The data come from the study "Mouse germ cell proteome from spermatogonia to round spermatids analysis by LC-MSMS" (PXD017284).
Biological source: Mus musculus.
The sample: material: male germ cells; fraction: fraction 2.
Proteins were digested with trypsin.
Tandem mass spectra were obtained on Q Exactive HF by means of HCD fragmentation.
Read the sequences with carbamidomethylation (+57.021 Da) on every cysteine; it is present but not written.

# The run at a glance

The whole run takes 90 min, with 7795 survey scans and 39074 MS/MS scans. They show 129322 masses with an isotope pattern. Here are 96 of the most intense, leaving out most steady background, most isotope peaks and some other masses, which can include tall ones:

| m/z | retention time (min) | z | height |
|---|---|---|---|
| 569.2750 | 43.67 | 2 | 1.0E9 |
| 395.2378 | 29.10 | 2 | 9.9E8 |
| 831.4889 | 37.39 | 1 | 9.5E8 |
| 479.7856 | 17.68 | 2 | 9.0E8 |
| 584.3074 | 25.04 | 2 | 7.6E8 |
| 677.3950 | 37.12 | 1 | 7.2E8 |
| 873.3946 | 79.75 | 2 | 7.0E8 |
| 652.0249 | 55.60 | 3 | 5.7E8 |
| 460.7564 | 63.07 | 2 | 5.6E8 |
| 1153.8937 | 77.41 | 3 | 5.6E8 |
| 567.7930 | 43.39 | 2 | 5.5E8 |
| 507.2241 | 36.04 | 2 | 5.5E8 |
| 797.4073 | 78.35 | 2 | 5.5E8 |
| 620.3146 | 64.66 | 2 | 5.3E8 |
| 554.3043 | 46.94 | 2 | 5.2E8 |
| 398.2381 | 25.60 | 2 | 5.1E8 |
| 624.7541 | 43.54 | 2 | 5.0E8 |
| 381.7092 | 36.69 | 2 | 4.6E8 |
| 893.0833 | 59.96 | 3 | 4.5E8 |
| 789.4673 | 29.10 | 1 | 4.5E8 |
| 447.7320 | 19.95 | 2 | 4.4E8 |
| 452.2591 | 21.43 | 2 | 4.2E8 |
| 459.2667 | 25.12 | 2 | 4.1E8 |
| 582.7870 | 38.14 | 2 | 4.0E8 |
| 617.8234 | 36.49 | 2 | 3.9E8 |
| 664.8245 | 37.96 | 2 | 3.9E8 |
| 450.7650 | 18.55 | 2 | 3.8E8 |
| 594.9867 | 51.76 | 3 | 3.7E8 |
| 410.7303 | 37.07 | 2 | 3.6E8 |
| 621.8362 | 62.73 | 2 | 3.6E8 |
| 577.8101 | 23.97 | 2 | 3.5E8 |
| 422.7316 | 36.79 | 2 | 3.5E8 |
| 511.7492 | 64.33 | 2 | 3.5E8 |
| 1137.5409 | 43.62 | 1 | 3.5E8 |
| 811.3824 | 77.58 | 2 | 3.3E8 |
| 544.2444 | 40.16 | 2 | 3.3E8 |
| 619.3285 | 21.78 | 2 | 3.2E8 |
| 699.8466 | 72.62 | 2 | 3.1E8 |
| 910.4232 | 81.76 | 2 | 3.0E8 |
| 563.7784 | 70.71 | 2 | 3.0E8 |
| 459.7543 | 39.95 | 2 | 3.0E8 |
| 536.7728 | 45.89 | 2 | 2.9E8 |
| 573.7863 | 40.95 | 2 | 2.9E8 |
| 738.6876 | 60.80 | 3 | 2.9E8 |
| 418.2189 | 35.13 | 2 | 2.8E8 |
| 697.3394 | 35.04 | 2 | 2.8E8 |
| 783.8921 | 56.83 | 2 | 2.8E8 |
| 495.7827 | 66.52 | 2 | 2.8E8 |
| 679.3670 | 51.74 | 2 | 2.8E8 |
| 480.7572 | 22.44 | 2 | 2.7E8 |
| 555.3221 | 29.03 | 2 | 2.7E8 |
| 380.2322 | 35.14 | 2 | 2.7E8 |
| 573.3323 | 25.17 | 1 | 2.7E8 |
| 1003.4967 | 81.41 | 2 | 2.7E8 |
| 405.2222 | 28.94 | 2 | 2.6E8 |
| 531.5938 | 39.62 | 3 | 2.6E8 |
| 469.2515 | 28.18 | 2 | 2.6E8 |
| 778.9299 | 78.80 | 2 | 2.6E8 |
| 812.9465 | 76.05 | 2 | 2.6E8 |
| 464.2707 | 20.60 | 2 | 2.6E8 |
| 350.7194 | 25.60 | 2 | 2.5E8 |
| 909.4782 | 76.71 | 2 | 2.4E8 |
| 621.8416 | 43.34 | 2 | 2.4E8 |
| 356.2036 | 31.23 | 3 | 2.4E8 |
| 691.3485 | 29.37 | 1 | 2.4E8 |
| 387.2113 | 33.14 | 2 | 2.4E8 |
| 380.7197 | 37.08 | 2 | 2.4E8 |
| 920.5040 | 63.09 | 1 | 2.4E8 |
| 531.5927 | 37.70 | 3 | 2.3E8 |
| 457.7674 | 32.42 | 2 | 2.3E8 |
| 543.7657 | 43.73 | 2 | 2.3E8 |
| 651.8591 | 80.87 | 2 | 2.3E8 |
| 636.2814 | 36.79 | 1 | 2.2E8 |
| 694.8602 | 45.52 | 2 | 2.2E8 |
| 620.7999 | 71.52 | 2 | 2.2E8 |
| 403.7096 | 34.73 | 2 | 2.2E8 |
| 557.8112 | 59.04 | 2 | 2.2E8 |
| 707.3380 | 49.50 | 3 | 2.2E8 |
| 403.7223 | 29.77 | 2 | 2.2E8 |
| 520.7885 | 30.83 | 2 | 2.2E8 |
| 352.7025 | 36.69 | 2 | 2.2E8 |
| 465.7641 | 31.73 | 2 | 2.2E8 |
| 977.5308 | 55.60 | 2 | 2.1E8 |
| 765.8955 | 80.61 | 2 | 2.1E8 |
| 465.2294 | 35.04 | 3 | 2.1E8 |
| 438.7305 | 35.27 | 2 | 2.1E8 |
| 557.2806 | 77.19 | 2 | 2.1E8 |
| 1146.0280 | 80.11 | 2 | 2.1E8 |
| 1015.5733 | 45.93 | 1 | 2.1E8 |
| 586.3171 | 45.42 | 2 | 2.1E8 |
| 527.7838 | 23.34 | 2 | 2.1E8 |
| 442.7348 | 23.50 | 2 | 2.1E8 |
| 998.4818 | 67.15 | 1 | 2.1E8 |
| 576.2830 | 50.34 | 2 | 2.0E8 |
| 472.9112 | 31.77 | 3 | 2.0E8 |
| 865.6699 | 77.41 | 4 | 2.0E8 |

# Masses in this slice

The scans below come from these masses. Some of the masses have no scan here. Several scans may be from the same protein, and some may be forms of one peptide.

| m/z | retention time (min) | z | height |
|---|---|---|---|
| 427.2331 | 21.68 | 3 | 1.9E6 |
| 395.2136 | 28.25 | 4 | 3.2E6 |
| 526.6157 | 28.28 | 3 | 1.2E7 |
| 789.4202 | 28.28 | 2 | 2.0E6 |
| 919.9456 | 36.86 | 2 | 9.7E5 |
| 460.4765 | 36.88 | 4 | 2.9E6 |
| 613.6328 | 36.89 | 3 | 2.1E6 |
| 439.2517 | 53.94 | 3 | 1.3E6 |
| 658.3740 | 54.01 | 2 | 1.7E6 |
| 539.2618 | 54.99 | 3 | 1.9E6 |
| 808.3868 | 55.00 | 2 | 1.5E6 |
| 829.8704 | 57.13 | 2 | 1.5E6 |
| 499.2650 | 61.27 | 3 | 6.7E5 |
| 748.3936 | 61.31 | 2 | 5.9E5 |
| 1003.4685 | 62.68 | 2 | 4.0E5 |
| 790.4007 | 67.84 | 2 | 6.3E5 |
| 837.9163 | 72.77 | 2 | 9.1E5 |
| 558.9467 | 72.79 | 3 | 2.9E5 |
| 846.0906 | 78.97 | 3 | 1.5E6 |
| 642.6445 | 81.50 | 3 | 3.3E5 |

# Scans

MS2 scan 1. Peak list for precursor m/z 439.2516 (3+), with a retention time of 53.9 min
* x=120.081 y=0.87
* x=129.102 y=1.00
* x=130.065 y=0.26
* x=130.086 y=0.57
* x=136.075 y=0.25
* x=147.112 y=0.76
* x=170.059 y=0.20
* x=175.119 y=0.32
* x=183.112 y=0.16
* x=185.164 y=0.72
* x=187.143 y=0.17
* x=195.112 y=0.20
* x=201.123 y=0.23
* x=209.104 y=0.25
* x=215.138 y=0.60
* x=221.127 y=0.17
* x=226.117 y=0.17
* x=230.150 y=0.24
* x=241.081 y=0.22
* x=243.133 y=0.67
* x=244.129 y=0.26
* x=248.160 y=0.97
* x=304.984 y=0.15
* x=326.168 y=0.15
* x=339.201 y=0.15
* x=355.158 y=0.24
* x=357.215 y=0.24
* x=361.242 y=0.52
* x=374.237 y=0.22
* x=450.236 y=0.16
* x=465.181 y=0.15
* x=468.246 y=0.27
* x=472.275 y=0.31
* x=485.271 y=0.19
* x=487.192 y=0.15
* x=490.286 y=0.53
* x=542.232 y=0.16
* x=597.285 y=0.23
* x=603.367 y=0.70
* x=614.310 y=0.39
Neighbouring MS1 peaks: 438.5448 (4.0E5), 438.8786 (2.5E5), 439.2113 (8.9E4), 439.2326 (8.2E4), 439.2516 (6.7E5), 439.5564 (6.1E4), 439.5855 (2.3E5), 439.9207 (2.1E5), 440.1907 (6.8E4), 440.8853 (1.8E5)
Explained peaks:
m/z 147.112: y1 +K
m/z 248.160: y2 +T
m/z 361.242: y3 +L
m/z 490.286: y4 +E
m/z 603.367: y5 +I
m/z 244.129: b2 +KD
m/z 357.215: b3 +L
m/z 485.271: b4 +Q
m/z 614.310: b5 +E
m/z 129.102: y1-H2O
m/z 130.086: y1-NH3
m/z 230.150: y2-H2O
m/z 472.275: y4-H2O
m/z 226.117: b2-H2O
m/z 339.201: b3-H2O
m/z 468.246: b4-NH3
m/z 597.285: b5-NH3
m/z 187.143: internal LT-CO
m/z 215.138: internal LT
m/z 243.133: internal IE
Best candidate: KDLQEVIELTK
Confidence: near certain
Source protein: Survival of motor neuron-related-splicing factor 30 (Smndc1, Q8BGT7)

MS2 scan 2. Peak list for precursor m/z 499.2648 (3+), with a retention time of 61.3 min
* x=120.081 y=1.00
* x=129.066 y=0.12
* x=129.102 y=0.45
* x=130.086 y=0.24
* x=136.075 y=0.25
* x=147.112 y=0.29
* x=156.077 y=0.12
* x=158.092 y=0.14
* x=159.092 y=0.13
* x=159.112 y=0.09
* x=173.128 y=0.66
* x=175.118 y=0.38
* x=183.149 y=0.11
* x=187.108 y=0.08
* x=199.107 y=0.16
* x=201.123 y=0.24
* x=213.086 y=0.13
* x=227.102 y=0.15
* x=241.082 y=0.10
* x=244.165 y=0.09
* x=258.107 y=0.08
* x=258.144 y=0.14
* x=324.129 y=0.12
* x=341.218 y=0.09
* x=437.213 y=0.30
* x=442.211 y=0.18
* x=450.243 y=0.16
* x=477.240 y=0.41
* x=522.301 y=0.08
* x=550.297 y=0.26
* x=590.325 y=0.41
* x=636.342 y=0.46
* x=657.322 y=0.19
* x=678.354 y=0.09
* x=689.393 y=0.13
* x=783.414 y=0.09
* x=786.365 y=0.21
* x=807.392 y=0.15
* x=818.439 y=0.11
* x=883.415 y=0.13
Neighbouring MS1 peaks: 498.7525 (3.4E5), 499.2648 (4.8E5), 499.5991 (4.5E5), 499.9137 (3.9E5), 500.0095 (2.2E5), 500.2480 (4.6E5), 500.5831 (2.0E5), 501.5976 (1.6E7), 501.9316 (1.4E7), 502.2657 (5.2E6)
Explained peaks:
m/z 175.118: y1 +R
m/z 477.240: y4 +SQS
m/z 590.325: y5 +I
m/z 689.393: y6 +V
m/z 818.439: y7 +E
m/z 324.129: b3 +HN(deam)A
m/z 437.213: b4 +L
m/z 550.297: b5 +I
m/z 678.354: b6 +Q
m/z 807.392: b7 +E
m/z 158.092: y1-NH3
m/z 522.301: a5
Best candidate: HN(deam)ALIQEVISQSR
Confidence: near certain
Source protein: Cullin-2 (Cul2, Q9D4H8)

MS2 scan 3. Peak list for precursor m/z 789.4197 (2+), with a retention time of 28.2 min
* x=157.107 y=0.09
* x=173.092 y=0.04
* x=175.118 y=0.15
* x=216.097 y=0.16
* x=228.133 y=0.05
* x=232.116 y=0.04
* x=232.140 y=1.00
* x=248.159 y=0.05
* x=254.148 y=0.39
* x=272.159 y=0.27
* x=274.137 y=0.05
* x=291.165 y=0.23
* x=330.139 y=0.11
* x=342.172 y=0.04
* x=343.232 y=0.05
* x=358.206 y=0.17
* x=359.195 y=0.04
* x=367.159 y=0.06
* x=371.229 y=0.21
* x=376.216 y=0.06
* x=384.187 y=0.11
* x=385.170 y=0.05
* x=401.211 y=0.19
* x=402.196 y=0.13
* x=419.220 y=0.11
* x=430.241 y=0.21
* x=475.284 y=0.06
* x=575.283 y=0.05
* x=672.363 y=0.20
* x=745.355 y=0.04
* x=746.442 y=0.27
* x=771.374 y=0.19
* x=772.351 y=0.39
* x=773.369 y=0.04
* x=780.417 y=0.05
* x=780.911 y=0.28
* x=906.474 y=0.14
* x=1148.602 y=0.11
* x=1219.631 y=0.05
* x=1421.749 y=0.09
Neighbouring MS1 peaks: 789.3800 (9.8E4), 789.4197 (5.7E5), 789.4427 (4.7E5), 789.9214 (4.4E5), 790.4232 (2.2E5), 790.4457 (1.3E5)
Explained peaks:
m/z 175.118: y1 +R
m/z 430.241: y4 +APS
m/z 672.363: y6 +LE
m/z 906.474: b8
m/z 1148.602: b10 +LE
m/z 1219.631: b11 +A
m/z 157.107: y1-H2O
m/z 342.172: y3-NH3
m/z 780.417: parent-H2O²⁺
m/z 780.911: parent-NH3²⁺
m/z 385.170: internal EAPS
Best candidate: RPVVTTHDLEAPSR
Confidence: very likely
Source protein: Microtubule-associated protein 1S (Map1s, Q8C052)

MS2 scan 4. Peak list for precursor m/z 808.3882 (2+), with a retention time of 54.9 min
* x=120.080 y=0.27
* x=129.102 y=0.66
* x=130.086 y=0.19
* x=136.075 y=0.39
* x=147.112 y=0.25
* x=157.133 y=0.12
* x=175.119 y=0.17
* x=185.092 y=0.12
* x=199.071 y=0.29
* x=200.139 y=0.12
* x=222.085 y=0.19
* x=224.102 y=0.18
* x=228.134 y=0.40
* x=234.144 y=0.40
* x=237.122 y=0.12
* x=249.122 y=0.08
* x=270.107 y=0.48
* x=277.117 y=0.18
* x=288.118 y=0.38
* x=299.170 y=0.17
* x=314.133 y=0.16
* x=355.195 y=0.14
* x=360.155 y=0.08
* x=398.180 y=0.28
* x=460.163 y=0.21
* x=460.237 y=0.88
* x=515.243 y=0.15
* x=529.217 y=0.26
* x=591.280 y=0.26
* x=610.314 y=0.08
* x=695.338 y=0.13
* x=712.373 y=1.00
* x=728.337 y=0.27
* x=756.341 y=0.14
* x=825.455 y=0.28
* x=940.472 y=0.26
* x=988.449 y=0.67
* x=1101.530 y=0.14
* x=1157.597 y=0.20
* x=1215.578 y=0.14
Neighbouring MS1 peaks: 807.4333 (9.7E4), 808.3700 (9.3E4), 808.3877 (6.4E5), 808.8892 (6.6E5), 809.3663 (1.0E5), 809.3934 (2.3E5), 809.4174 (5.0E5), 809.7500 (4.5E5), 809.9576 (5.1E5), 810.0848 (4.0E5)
Explained peaks:
m/z 147.112: y1 +K
m/z 234.144: y2 +S
m/z 460.237: y4 +PE
m/z 591.280: y5 +M
m/z 728.337: y6 +H
m/z 988.449: y8 +PY
m/z 1101.530: y9 +L
m/z 1215.578: y10 +N
m/z 288.118: b3 +ESA
m/z 515.243: b5 +LN
m/z 129.102: y1-H2O
m/z 130.086: y1-NH3
m/z 199.071: b2-H2O
m/z 270.107: b3-H2O
m/z 610.314: b6-H2O
m/z 200.139: internal LN-CO
m/z 228.134: internal LN
m/z 299.170: internal ALN
m/z 314.133: internal PES
m/z 398.180: internal PYH
m/z 529.217: internal PYHM
m/z 136.075: imm Y
Best candidate: ESALNLPYHMPESK
Confidence: near certain
Source protein: Claspin (Clspn, Q80YR7)

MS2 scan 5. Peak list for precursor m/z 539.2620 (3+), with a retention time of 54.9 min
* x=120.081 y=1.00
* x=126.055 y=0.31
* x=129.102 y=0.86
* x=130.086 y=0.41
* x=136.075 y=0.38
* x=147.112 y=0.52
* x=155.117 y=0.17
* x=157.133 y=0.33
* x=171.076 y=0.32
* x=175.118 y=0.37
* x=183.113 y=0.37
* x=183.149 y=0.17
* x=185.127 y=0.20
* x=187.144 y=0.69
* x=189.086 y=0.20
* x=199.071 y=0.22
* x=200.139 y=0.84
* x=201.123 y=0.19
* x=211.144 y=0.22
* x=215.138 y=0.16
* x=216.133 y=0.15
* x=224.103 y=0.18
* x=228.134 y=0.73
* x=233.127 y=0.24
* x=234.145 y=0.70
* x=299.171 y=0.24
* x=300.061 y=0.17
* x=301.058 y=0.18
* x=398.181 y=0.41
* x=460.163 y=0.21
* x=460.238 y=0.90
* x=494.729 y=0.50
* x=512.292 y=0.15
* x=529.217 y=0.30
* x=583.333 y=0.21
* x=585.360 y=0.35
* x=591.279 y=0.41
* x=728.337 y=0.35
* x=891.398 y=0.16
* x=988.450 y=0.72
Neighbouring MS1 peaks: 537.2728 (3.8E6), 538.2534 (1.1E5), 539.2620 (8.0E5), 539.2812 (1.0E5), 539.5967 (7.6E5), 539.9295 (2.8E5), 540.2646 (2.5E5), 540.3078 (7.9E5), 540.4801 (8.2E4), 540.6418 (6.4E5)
Same neutral mass as scan 4, in a different charge state and at about the same time. The peaks in common include scan 4's y1, y2, y4, y5, y6 and y8.
Explained peaks:
m/z 147.112: y1 +K
m/z 234.145: y2 +S
m/z 460.238: y4 +PE
m/z 591.279: y5 +M
m/z 728.337: y6 +H
m/z 891.398: y7 +Y
m/z 988.450: y8 +P
m/z 494.729: y8²⁺
m/z 129.102: y1-H2O
m/z 130.086: y1-NH3
m/z 216.133: y2-H2O
m/z 199.071: b2-H2O
m/z 189.086: a2
m/z 299.171: internal ALN
m/z 398.181: internal PYH
m/z 529.217: internal PYHM
m/z 136.075: imm Y
Best candidate: ESALNLPYHMPESK
Confidence: near certain
Source protein: Claspin (Clspn, Q80YR7)

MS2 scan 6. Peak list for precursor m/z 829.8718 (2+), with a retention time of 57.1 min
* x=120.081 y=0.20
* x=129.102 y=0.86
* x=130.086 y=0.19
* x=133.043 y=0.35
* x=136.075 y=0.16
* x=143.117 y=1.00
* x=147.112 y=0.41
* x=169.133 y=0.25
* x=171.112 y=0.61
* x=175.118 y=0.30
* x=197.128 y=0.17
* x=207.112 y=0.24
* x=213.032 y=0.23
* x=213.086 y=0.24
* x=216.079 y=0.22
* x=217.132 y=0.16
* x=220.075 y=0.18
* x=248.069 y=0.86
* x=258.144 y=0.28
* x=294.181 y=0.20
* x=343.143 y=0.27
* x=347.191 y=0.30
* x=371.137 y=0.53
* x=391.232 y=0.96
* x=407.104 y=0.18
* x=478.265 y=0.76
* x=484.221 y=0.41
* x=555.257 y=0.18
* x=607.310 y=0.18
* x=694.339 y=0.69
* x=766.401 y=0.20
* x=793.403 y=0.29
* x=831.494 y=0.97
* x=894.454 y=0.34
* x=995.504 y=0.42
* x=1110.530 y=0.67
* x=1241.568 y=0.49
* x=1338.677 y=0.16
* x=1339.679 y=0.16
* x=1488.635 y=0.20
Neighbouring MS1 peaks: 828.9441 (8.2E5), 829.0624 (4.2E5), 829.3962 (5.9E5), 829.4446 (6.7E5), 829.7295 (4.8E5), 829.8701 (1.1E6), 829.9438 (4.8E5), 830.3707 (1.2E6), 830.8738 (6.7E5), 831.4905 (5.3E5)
Explained peaks:
m/z 147.112: y1 +K
m/z 294.181: y2 +F
m/z 391.232: y3 +P
m/z 478.265: y4 +S
m/z 607.310: y5 +E
m/z 694.339: y6 +S
m/z 793.403: y7 +V
m/z 894.454: y8 +T
m/z 995.504: y9 +T
m/z 1110.530: y10 +N(deam)
m/z 1241.568: y11 +M
m/z 1488.635: y13 +SC
m/z 171.112: b2 +GI
m/z 258.144: b3 +S
m/z 129.102: y1-H2O
m/z 130.086: y1-NH3
m/z 143.117: a2
m/z 220.075: internal SC-CO
m/z 248.069: internal SC
m/z 407.104: internal CMN(deam)
m/z 120.081: imm F
m/z 133.043: imm C(cam)
Best candidate: GISCMN(deam)TTVSESPFK
Confidence: near certain
Source protein: Inorganic pyrophosphatase (Ppa1, Q9D819)

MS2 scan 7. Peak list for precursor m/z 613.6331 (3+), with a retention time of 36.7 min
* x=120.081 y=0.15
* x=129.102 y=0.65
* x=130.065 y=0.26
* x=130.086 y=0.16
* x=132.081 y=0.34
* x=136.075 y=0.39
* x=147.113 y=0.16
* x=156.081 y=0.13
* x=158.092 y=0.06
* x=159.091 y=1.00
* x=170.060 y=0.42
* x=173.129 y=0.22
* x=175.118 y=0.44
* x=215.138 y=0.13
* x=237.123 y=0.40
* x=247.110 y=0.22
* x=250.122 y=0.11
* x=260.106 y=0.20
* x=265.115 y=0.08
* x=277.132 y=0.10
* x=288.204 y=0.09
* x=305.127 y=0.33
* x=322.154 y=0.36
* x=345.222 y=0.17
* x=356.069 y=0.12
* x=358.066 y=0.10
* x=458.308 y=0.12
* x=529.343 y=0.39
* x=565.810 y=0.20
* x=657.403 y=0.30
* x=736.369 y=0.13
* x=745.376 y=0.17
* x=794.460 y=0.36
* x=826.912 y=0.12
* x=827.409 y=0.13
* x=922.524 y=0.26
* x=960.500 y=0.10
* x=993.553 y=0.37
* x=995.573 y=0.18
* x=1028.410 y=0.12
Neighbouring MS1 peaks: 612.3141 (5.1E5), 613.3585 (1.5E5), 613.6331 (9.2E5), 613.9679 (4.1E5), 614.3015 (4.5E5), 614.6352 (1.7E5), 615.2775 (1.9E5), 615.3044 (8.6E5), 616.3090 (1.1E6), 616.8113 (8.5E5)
Explained peaks:
m/z 175.118: y1 +R
m/z 288.204: y2 +I
m/z 345.222: y3 +G
m/z 458.308: y4 +L
m/z 529.343: y5 +A
m/z 657.403: y6 +Q
m/z 794.460: y7 +H
m/z 922.524: y8 +Q
m/z 993.553: y9 +A
m/z 565.810: y10²⁺ +H
m/z 745.376: y13²⁺ +EET
m/z 826.912: y14²⁺ +Y
m/z 158.092: y1-NH3
m/z 736.369: y13-H2O²⁺
m/z 1028.410: b8-NH3
m/z 322.154: a2
m/z 136.075: imm Y
m/z 159.091: imm W
m/z 827.409: y14²⁺ M+1
Best candidate: WYEETHAQHQALGIR
Confidence: near certain
Source protein: Microtubule-associated protein 1S (Map1s, Q8C052)

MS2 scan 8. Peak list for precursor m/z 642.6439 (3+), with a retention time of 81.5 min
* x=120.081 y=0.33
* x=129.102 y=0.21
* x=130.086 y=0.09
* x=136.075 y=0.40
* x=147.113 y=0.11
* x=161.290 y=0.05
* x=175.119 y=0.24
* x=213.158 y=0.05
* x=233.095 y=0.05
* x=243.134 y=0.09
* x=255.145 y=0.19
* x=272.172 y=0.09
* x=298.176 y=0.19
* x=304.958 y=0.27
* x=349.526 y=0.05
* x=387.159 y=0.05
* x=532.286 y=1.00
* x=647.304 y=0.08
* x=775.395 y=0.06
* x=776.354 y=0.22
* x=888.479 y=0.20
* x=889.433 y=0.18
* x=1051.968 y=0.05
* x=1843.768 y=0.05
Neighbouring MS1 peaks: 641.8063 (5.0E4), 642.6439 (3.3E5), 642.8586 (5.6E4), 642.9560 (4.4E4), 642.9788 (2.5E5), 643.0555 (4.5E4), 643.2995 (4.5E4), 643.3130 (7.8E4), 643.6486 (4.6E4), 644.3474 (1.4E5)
Explained peaks:
m/z 175.119: y1 +R
m/z 272.172: y2 +P
m/z 532.286: y4 +PY
m/z 776.354: y6 +ED
m/z 889.433: y7 +I
m/z 647.304: b5
m/z 255.145: y2-NH3
m/z 387.159: b3-H2O
m/z 243.134: internal EL
m/z 120.081: imm F
m/z 136.075: imm Y
Best candidate: QFEELYNLIEDPYPR
Confidence: very likely
Source protein: Condensin-2 complex subunit G2 (Ncapg2, Q6DFV1)

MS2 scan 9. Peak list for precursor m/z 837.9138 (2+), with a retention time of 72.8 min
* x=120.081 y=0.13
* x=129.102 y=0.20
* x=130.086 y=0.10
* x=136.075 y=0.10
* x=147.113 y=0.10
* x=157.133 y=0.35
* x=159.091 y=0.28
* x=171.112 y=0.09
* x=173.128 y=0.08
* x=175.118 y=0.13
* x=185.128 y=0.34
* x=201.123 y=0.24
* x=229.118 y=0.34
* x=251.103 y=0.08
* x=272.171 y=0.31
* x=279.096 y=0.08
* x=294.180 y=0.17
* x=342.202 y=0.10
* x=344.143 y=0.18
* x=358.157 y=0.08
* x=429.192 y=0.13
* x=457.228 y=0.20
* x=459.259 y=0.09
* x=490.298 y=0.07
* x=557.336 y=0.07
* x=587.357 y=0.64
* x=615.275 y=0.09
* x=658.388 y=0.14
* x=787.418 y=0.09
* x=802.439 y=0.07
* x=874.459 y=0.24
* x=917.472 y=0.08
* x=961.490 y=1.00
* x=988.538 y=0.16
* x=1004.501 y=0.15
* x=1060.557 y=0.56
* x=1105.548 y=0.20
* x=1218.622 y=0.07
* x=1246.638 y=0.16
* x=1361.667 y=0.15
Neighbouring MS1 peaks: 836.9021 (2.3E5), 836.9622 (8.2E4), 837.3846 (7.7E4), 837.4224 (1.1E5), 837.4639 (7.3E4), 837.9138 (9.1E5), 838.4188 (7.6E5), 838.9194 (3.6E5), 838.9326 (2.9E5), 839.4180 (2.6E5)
Explained peaks:
m/z 175.118: y1 +R
m/z 272.171: y2 +P
m/z 557.336: y5 +TAL
m/z 658.388: y6 +T
m/z 874.459: y8 +SE
m/z 961.490: y9 +S
m/z 1060.557: y10 +V
m/z 1246.638: y11 +W
m/z 1361.667: y12 +D
m/z 185.128: b2 +AL
m/z 429.192: b4 +ED
m/z 615.275: b5 +W
m/z 157.133: a2
m/z 358.157: internal LED
m/z 159.091: imm W
Best candidate: ALEDWVSSETTALPR
Confidence: near certain
Source protein: DDB1- and CUL4-associated factor 8 (Dcaf8, Q8N7N5)

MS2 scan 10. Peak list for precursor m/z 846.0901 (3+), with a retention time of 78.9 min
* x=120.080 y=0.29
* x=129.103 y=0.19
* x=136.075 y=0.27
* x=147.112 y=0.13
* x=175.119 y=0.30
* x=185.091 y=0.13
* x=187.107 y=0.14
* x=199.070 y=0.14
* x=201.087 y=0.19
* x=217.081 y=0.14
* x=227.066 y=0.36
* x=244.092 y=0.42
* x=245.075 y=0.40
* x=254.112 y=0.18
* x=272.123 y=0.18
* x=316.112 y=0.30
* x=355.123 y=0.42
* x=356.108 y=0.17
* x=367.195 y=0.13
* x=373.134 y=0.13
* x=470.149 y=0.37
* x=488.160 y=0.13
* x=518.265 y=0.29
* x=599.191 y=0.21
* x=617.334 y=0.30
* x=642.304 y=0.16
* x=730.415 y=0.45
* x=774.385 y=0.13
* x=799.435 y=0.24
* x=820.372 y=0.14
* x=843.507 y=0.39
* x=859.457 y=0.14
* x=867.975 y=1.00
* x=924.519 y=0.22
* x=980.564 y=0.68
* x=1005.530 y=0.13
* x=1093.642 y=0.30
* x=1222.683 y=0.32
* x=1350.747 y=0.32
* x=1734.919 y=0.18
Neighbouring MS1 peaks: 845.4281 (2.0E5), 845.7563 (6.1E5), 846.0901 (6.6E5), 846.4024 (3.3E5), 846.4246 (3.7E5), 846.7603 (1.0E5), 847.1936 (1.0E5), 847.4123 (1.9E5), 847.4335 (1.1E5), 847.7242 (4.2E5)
Explained peaks:
m/z 175.119: y1 +R
m/z 518.265: y4 +QNT
m/z 617.334: y5 +V
m/z 730.415: y6 +L
m/z 843.507: y7 +L
m/z 980.564: y8 +H
m/z 1093.642: y9 +L
m/z 1222.683: y10 +E
m/z 1350.747: y11 +Q
m/z 1734.919: y15
m/z 867.975: y15²⁺
m/z 924.519: y16²⁺ +L
m/z 245.075: b2 +ED
m/z 373.134: b3 +Q
m/z 488.160: b4 +D
m/z 859.457: y15-NH3²⁺
m/z 227.066: b2-H2O
m/z 355.123: b3-H2O
m/z 356.108: b3-NH3
m/z 470.149: b4-H2O
m/z 599.191: b5-H2O
m/z 217.081: a2
m/z 185.091: internal PS
m/z 201.087: internal EA
m/z 244.092: internal DQ
m/z 254.112: internal PSS-H2O
m/z 272.123: internal PSS
m/z 316.112: internal DEA
m/z 642.304: internal PSSIQE
Best candidate: EDQDEALPSSIQELHLLVQNTR via the M+1 peak
Confidence: near certain
Source protein: Rab GTPase-binding effector protein 2 (Rabep2, Q91WG2)

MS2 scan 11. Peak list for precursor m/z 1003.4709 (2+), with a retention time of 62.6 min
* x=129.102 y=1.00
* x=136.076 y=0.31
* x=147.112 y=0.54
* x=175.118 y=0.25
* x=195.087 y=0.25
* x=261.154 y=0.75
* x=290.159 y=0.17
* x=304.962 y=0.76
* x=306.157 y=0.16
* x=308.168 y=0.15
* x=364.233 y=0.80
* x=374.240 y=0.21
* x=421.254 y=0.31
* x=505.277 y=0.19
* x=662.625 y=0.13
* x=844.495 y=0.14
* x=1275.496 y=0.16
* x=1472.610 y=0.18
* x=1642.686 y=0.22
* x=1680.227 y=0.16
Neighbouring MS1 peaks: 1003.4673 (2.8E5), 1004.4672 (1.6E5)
Explained peaks:
m/z 147.112: y1 +K
m/z 261.154: y2 +N
m/z 374.240: y3 +I
m/z 505.277: y4 +M
m/z 1472.610: y13
m/z 364.233: b3 +LIH
m/z 421.254: b4 +G
m/z 129.102: y1-H2O
m/z 195.087: internal HG
m/z 308.168: internal IHG
Best candidate: LIHGLSMSMDSEEAMINK
Confidence: very likely
Source protein: Cullin-2 (Cul2, Q9D4H8)

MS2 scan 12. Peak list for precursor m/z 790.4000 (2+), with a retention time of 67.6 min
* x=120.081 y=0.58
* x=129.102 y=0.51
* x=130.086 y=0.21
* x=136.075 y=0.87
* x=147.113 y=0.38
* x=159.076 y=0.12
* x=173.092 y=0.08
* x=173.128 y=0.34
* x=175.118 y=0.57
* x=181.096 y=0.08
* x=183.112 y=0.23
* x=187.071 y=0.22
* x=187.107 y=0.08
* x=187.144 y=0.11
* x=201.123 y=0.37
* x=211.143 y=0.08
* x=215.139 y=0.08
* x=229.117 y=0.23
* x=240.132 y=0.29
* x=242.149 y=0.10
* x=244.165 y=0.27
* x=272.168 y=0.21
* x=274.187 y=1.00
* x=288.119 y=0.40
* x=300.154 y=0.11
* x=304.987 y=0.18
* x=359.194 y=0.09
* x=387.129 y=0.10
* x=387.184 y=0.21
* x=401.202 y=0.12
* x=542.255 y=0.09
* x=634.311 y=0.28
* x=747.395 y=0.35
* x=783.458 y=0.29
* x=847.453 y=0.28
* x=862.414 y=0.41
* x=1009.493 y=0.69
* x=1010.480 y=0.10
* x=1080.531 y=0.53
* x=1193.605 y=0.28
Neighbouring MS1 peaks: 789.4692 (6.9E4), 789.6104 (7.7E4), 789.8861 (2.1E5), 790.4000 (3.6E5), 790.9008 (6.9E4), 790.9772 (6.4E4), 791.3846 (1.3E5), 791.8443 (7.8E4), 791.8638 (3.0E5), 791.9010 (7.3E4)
Explained peaks:
m/z 175.118: y1 +R
m/z 274.187: y2 +V
m/z 634.311: y6
m/z 747.395: y7 +I
m/z 862.414: y8 +D
m/z 1009.493: y9 +F
m/z 1080.531: y10 +A
m/z 1193.605: y11 +L
m/z 201.123: b2 +VT
m/z 387.184: b4 +GE
m/z 183.112: b2-H2O
m/z 240.132: b3-H2O
m/z 173.128: a2
m/z 159.076: internal TG
m/z 187.071: internal GE
m/z 229.117: internal DI
m/z 288.119: internal TGE
m/z 300.154: internal GEL
m/z 401.202: internal TGEL
m/z 120.081: imm F
Best candidate: VTGELAFDISSADVR
Confidence: near certain
Source protein: Condensin-2 complex subunit G2 (Ncapg2, Q6DFV1)

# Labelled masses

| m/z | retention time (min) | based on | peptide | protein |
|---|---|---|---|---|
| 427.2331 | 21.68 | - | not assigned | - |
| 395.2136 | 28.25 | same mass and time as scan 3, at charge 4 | RPVVTTHDLEAPSR | Map1s |
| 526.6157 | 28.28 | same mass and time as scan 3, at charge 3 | RPVVTTHDLEAPSR | Map1s |
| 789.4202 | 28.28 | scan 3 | RPVVTTHDLEAPSR | Map1s |
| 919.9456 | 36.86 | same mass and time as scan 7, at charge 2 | WYEETHAQHQALGIR | Map1s |
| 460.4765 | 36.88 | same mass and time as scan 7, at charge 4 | WYEETHAQHQALGIR | Map1s |
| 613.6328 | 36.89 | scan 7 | WYEETHAQHQALGIR | Map1s |
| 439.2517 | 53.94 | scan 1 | KDLQEVIELTK | Smndc1 |
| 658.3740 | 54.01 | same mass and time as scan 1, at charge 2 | KDLQEVIELTK | Smndc1 |
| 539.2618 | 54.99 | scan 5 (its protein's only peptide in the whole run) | ESALNLPYHMPESK | Clspn (rests on one peptide) |
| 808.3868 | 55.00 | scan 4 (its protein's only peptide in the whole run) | ESALNLPYHMPESK | Clspn (rests on one peptide) |
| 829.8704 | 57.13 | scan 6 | GISCMN(deam)TTVSESPFK | Ppa1 |
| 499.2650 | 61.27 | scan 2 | HN(deam)ALIQEVISQSR | Cul2 |
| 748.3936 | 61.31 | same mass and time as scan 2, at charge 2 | HN(deam)ALIQEVISQSR | Cul2 |
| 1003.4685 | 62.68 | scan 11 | LIHGLSMSMDSEEAMINK | Cul2 |
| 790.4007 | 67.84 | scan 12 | VTGELAFDISSADVR | Ncapg2 |
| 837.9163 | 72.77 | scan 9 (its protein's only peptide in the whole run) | ALEDWVSSETTALPR | Dcaf8 (rests on one peptide) |
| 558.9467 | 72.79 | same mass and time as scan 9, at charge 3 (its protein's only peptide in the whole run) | ALEDWVSSETTALPR | Dcaf8 (rests on one peptide) |
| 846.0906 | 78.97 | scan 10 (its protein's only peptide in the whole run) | EDQDEALPSSIQELHLLVQNTR via the M+1 peak | Rabep2 (rests on one peptide) |
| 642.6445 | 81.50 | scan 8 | QFEELYNLIEDPYPR | Ncapg2 |

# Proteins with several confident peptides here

- Scans 2 and 11: 2 peptides of Cullin-2 (Cul2, Q9D4H8). These scans cover residues 443-460 and 696-708 of its 745 residues.
- Scans 3 and 7: 2 peptides of Microtubule-associated protein 1S (Map1s, Q8C052). These scans cover residues 446-459 and 937-951 of its 973 residues.
- Scans 8 and 12: 2 peptides of Condensin-2 complex subunit G2 (Ncapg2, Q6DFV1). These scans cover residues 376-390 and 422-436 of its 1138 residues.